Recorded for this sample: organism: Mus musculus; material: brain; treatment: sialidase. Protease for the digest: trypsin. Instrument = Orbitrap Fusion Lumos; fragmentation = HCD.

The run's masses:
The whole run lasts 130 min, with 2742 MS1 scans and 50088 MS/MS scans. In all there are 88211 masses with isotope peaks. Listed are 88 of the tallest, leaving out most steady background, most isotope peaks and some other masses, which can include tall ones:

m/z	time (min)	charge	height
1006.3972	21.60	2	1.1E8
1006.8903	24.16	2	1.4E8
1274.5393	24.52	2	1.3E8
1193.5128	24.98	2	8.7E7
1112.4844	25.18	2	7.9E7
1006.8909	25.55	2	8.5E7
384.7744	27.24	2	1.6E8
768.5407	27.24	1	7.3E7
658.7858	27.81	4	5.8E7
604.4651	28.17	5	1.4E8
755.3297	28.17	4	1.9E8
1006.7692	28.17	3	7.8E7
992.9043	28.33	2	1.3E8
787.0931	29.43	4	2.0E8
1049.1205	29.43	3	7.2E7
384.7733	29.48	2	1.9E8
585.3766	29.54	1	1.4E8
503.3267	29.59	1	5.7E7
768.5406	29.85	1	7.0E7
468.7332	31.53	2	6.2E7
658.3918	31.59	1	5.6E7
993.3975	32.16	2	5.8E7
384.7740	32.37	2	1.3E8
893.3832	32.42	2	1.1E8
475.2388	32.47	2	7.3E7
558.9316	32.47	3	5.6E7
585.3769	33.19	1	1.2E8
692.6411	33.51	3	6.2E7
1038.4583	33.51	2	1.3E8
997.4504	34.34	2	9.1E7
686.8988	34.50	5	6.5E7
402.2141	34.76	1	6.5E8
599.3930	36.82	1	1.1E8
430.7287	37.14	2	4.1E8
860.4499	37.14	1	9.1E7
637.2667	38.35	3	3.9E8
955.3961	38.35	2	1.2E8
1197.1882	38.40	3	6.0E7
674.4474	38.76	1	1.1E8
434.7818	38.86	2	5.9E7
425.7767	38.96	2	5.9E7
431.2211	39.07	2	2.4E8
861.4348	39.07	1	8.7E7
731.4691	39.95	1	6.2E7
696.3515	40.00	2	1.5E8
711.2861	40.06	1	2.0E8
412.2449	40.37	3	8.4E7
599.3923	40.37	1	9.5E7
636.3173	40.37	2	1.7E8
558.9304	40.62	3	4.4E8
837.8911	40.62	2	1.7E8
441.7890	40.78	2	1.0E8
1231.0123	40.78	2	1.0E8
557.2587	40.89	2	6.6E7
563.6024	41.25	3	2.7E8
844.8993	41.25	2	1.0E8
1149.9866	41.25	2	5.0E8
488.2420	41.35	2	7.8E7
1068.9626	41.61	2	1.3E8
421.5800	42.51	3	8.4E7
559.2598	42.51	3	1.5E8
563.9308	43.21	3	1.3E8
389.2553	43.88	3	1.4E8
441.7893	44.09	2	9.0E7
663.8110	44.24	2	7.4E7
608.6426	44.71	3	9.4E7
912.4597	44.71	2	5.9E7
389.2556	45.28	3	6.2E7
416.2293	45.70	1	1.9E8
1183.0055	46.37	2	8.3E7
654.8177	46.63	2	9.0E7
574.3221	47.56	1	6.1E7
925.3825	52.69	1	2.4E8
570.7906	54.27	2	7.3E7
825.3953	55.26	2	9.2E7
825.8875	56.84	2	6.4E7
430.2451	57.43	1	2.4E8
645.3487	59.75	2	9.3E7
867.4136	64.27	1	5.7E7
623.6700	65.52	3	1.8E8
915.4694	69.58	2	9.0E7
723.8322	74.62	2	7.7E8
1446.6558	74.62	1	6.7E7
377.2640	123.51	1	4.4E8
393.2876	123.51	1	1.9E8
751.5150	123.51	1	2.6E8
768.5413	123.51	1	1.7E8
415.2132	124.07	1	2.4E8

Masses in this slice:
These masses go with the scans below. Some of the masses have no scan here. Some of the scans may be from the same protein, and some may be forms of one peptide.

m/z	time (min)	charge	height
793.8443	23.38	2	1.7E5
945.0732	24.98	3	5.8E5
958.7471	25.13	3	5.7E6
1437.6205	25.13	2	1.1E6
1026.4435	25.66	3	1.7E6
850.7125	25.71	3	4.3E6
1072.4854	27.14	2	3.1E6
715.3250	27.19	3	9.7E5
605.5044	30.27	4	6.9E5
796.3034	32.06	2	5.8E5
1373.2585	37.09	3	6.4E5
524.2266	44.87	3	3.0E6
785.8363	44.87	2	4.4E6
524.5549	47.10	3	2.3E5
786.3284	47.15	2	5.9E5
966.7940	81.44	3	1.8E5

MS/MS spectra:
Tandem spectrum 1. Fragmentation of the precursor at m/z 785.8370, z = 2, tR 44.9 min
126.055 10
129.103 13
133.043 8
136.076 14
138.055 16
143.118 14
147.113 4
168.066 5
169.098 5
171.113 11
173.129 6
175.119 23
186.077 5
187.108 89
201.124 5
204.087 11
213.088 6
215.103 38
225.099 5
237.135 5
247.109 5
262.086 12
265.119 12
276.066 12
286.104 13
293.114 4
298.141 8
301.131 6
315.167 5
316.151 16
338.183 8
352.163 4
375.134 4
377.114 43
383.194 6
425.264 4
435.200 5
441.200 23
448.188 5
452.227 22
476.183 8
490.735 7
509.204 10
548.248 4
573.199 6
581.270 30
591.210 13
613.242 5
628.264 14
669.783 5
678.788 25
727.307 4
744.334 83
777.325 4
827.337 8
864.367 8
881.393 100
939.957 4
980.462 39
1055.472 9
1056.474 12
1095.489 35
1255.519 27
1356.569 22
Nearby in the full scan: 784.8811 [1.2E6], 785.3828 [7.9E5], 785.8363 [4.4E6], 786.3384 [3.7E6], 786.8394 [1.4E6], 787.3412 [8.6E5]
Rank 1: DVTC(+57.02)DVHYENYR [firm]
Source protein: Septin-5 (Septin5, Q9Z2Q6)
Annotated peaks: [(133.043, "Imm-C(cam)"), (136.076, "Imm-Y"), (173.129, "int VT-CO"), (175.119, "y1"), (187.108, "a2"), (201.124, "int VT"), (215.103, "b2"), (237.135, "int VH"), (262.086, "int TC(+57.02)"), (265.119, "int YE-CO"), (276.066, "int C(+57.02)D"), (293.114, "int YE"), (298.141, "b3-H2O"), (301.131, "int HY"), (316.151, "b3"), (338.183, "y2"), (352.163, "int DVH"), (375.134, "int C(+57.02)DV"), (377.114, "int TC(+57.02)D"), (435.200, "y3-NH3"), (441.200, "y6++"), (448.188, "a4"), (452.227, "y3"), (476.183, "b4"), (490.735, "y7++"), (548.248, "y8++"), (573.199, "b5-H2O"), (581.270, "y4"), (591.210, "b5"), (628.264, "y9++"), (669.783, "y10-H2O++"), (678.788, "y10++"), (727.307, "y5-NH3"), (744.334, "y5"), (777.325, "precursor-NH3++"), (827.337, "b7"), (864.367, "y6-NH3"), (881.393, "y6"), (980.462, "y7"), (1095.489, "y8"), (1255.519, "y9"), (1356.569, "y10")]

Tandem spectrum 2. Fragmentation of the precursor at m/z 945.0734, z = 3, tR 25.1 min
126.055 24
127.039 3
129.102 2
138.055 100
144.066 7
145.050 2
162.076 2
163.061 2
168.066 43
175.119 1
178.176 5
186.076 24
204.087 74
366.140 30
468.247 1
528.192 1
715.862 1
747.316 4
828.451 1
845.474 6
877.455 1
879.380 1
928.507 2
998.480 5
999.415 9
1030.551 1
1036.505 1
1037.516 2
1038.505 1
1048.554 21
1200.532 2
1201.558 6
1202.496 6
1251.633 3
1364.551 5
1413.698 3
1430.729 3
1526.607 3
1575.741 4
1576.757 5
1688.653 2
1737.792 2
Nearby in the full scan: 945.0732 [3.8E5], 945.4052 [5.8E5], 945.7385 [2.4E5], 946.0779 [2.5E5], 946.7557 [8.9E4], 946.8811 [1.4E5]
Rank 1: no peptide assigned

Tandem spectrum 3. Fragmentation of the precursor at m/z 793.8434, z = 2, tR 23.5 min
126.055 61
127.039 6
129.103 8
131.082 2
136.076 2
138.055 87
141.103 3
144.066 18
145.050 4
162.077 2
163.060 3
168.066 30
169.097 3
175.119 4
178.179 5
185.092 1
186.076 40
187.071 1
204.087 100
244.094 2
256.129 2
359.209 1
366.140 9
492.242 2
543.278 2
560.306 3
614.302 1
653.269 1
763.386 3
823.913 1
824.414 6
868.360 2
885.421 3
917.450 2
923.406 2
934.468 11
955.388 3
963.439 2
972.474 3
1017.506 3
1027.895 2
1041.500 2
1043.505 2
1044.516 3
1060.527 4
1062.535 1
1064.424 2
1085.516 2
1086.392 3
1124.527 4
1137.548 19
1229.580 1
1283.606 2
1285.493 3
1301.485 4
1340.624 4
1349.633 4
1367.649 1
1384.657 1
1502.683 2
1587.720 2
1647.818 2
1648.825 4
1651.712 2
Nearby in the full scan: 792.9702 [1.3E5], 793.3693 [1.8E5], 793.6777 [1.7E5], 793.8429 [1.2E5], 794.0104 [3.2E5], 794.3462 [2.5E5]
Rank 1: STISNESSQSC(+57.02)SSGR [fair]
Source protein: Small G protein signaling modulator 1 (Sgsm1, Q8BPQ7), if the peptide is right
Annotated peaks: [(175.119, "y1"), (653.269, "y6"), (868.360, "y8"), (955.388, "y9")]

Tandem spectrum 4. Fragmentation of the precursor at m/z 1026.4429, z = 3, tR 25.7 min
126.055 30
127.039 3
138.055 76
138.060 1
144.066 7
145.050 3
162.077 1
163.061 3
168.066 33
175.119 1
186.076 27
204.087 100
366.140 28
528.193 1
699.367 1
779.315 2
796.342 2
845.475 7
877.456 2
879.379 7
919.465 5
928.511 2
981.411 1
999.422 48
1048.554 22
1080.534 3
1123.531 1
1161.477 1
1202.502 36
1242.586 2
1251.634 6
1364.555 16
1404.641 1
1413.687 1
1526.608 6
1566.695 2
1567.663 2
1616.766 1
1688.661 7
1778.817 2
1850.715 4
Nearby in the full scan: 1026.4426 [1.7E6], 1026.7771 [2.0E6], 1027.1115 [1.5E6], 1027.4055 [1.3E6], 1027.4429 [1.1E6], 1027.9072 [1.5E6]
Rank 1: unidentified

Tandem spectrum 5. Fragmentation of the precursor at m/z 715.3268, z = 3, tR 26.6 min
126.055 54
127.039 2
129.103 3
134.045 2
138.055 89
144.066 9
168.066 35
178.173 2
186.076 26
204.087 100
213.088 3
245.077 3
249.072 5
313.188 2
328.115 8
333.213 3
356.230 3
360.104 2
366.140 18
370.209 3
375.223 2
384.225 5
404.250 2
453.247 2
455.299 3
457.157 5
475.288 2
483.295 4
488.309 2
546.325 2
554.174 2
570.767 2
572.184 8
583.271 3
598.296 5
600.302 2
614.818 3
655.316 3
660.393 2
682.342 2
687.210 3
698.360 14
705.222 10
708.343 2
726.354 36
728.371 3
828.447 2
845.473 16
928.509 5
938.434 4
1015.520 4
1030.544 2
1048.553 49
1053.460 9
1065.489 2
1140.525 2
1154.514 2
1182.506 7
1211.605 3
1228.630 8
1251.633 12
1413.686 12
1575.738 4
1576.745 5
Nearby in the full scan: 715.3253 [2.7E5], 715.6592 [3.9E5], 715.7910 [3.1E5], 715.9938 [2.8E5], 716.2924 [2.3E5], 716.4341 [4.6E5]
Rank 1: ANATIEVK, glycosylated (about 1298 Da of glycan, composition uncertain) [good]
Source protein: Neuroplastin (Nptn, P97300)
Annotated peaks: [(129.103, "y1-H2O"), (138.055, "HexNAc fragment"), (144.066, "HexNAc fragment"), (168.066, "HexNAc-2H2O"), (186.076, "HexNAc-H2O"), (204.087, "HexNAc"), (366.140, "HexHexNAc"), (375.223, "y3"), (453.247, "b5-H2O"), (488.309, "y4"), (583.271, "b6-NH3"), (600.302, "b6"), (660.393, "y6"), (682.342, "b7-NH3"), (845.473, "Y0"), (1048.553, "Y1"), (1251.633, "Y2"), (1413.686, "Y3"), (1575.738, "Y4"), (1576.745, "Y4 13C")]

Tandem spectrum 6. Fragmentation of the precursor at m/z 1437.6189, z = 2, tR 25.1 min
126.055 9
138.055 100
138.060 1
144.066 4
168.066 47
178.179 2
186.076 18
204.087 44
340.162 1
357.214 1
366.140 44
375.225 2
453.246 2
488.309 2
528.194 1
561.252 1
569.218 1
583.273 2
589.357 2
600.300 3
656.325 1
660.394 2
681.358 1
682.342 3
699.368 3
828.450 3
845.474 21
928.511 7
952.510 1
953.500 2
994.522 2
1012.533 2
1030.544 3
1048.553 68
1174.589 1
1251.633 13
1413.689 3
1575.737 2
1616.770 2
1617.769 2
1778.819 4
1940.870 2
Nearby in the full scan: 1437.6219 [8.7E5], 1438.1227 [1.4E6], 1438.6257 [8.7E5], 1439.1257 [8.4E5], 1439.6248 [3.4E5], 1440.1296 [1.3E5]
Rank 1: AN(+2028.74)ATIEVK [good]
Source protein: Neuroplastin (Nptn, P97300)
Annotated peaks: [(138.055, "HexNAc fragment"), (144.066, "HexNAc fragment"), (168.066, "HexNAc-2H2O"), (186.076, "HexNAc-H2O"), (204.087, "HexNAc"), (340.162, "b4-H2O"), (357.214, "y3-H2O"), (366.140, "HexHexNAc"), (375.225, "y3"), (453.246, "b5-H2O"), (488.309, "y4"), (528.194, "Hex2HexNAc"), (583.273, "b6-NH3"), (589.357, "y5"), (600.300, "b6"), (660.394, "y6"), (681.358, "b7-H2O"), (682.342, "b7-NH3"), (699.368, "b7"), (845.474, "Y0"), (1048.553, "Y1"), (1251.633, "Y2"), (1413.689, "Y3"), (1575.737, "Y4")]

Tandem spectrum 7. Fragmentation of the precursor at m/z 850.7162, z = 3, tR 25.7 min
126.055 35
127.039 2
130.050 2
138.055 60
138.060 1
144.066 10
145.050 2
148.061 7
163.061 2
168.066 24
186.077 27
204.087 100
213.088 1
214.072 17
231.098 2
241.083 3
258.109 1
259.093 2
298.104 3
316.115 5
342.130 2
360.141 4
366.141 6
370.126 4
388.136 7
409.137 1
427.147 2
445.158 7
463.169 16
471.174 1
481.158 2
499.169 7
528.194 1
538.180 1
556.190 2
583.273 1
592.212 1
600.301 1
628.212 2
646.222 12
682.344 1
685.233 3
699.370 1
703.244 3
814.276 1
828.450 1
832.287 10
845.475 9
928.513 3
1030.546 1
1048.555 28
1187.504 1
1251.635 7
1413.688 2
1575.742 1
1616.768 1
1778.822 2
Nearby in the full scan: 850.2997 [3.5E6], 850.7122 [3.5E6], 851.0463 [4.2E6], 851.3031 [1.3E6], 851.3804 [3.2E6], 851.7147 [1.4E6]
Rank 1: ANATIEVK plus an N-glycan near 1705 Da; its composition is open [good]
Source protein: Neuroplastin (Nptn, P97300)
Annotated peaks: [(138.055, "HexNAc fragment"), (144.066, "HexNAc fragment"), (168.066, "HexNAc-2H2O"), (186.077, "HexNAc-H2O"), (204.087, "HexNAc"), (366.141, "HexHexNAc"), (528.194, "Hex2HexNAc"), (583.273, "b6-NH3"), (600.301, "b6"), (682.344, "b7-NH3"), (699.370, "b7"), (845.475, "Y0"), (1048.555, "Y1"), (1251.635, "Y2"), (1413.688, "Y3"), (1575.742, "Y4")]

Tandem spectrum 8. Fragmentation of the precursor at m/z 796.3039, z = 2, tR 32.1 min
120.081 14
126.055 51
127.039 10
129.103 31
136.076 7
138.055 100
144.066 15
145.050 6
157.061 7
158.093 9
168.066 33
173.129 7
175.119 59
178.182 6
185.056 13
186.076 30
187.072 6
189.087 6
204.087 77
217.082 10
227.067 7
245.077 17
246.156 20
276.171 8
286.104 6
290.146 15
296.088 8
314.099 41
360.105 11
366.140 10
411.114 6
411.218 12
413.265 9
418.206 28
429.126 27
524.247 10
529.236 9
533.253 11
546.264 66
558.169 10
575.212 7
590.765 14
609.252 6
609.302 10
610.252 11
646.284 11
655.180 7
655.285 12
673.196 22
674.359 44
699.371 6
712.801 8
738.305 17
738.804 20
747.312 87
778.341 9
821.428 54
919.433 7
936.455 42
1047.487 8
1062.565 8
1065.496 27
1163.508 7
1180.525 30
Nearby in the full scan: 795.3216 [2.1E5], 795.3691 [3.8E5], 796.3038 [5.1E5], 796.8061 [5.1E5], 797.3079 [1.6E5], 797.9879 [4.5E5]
Rank 1: S(+79.97)DEDEDFKQQDR [firm]
Source protein: Septin-5 (Septin5, Q9Z2Q6)
Annotated peaks: [(120.081, "Imm-F"), (158.093, "y1-NH3"), (175.119, "y1"), (185.056, "b2-H3PO4"), (217.082, "int DE-CO"), (227.067, "int DE-H2O"), (245.077, "int DE"), (276.171, "int FK"), (290.146, "y2"), (314.099, "b3-H3PO4"), (360.105, "int DED"), (411.218, "y6++"), (418.206, "y3"), (429.126, "b4-H3PO4"), (524.247, "y8-H2O++"), (529.236, "y4-NH3"), (533.253, "y8++"), (546.264, "y4"), (558.169, "b5-H3PO4"), (590.765, "y9++"), (646.284, "y10-H2O++"), (655.285, "y10++"), (673.196, "b6-H3PO4"), (674.359, "y5"), (712.801, "y11++"), (747.312, "precursor-H3PO4++"), (821.428, "y6"), (919.433, "y7-NH3"), (936.455, "y7"), (1047.487, "y8-H2O"), (1065.496, "y8"), (1163.508, "y9-NH3"), (1180.525, "y9")]

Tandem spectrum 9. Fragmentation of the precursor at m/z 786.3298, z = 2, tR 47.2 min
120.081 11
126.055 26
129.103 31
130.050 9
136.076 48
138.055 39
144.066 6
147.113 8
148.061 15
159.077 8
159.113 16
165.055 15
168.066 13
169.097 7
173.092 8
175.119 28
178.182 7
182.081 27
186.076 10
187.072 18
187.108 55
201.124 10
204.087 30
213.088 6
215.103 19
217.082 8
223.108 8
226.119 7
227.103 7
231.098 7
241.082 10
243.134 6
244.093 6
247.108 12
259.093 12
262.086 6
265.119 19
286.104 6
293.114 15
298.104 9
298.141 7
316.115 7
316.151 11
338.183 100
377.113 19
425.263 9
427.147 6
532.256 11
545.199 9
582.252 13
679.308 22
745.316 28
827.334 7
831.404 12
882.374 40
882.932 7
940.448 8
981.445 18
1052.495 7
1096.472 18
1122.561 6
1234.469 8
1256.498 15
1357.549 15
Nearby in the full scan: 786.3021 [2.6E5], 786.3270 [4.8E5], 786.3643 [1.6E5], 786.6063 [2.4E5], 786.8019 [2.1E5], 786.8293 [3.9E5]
Relative to scan 1, the neutral mass is about 0.99 Da heavier. Recurring here: scan 1's b2, b3, b7, y1 and y2. Moved by the same mass: scan 1's y4 to 582.252, y5 to 745.316, y6 to 882.374, y7 to 981.445, y8 to 1096.472.
Rank 1: DVTC(+57.02)DVHYEN(+0.98)YR [firm]
Source protein: Septin-5 (Septin5, Q9Z2Q6)
Annotated peaks: [(136.076, "Imm-Y"), (175.119, "y1"), (187.108, "a2"), (201.124, "int VT"), (215.103, "b2"), (262.086, "int TC(+57.02)"), (265.119, "int YE-CO"), (293.114, "int YE"), (298.141, "b3-H2O"), (316.151, "b3"), (338.183, "y2"), (377.113, "int TC(+57.02)D"), (545.199, "int HYEN(+0.98)"), (582.252, "y4"), (745.316, "y5"), (827.334, "b7"), (882.374, "y6"), (981.445, "y7"), (1096.472, "y8"), (1234.469, "b10"), (1256.498, "y9"), (1357.549, "y10")]

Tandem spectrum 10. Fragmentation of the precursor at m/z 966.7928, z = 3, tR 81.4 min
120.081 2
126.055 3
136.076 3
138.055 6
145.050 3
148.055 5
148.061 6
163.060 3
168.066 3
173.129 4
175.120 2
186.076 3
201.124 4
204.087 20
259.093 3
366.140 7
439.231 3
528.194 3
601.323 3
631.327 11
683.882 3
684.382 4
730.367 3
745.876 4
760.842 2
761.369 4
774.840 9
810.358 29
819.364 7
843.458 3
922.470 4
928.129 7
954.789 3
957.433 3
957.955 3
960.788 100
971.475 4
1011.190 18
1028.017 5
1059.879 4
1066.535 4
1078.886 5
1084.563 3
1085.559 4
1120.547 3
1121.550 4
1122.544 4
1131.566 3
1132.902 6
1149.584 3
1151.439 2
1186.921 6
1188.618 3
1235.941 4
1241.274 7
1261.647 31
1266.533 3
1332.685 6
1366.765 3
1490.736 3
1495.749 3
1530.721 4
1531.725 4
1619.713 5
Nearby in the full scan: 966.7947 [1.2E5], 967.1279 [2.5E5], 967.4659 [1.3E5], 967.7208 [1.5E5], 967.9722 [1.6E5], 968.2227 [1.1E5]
Rank 1: RLSLES(+79.97)EGANEGATAAPELSALEEAFR [speculative]; or RLS(+79.97)LESEGANEGATAAPELSALEEAFR [speculative]; or RLSLESEGANEGAT(+79.97)AAPELSALEEAFR [speculative]
Positional isomers that this scan does not fully resolve.
Source protein: Tubulin polymerization-promoting protein (Tppp, Q7TQD2), if the peptide is right
Annotated peaks, taking the likeliest candidate: [(120.081, "Imm-F"), (173.129, "int LS-CO"), (175.120, "y1"), (201.124, "int LS"), (259.093, "int EE"), (631.327, "y11++"), (774.840, "b15-H2O++"), (810.358, "b16-H2O++"), (819.364, "b16++"), (922.470, "y8"), (960.788, "precursor-H2O+++"), (1261.647, "y11"), (1266.533, "b11"), (1332.685, "y12"), (1619.713, "b16-H2O")]

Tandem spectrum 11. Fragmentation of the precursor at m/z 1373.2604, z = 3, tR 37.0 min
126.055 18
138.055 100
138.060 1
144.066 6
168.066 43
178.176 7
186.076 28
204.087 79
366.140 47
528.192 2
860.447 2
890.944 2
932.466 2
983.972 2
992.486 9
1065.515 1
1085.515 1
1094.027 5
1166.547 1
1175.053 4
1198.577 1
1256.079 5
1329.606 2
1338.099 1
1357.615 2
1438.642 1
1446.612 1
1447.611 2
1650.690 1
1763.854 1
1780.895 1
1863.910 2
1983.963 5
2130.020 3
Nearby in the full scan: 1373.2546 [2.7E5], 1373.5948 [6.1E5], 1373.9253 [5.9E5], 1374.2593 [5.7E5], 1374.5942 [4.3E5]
Rank 1: none found

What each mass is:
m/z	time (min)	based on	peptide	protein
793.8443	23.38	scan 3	STISNESSQSC(+57.02)SSGR (uncertain)	Sgsm1, if the peptide is right
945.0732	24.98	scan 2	no label	-
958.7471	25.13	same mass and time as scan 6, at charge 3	AN(+2028.74)ATIEVK	Nptn
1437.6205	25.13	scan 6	AN(+2028.74)ATIEVK	Nptn
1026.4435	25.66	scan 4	no label	-
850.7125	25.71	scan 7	ANATIEVK, glycosylated (about 1705 Da of glycan, composition uncertain)	Nptn
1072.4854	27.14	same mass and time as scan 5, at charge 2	ANATIEVK, glycosylated (about 1298 Da of glycan, composition uncertain)	Nptn
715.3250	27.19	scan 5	ANATIEVK, glycosylated (about 1298 Da of glycan, composition uncertain)	Nptn
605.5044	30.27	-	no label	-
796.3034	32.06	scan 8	S(+79.97)DEDEDFKQQDR	Septin5
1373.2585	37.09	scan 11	no label	-
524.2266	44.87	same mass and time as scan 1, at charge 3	DVTC(+57.02)DVHYENYR	Septin5
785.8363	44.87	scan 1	DVTC(+57.02)DVHYENYR	Septin5
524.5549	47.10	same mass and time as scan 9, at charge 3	DVTC(+57.02)DVHYEN(+0.98)YR	Septin5
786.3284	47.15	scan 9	DVTC(+57.02)DVHYEN(+0.98)YR	Septin5
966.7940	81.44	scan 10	RLSLES(+79.97)EGANEGATAAPELSALEEAFR (only a guess)	Tppp, if the peptide is right

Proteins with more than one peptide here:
- Scans 1, 8 and 9: 2 peptides of Septin-5 (Septin5, Q9Z2Q6). These scans cover residues 225-236 and 297-308 of its 369 residues.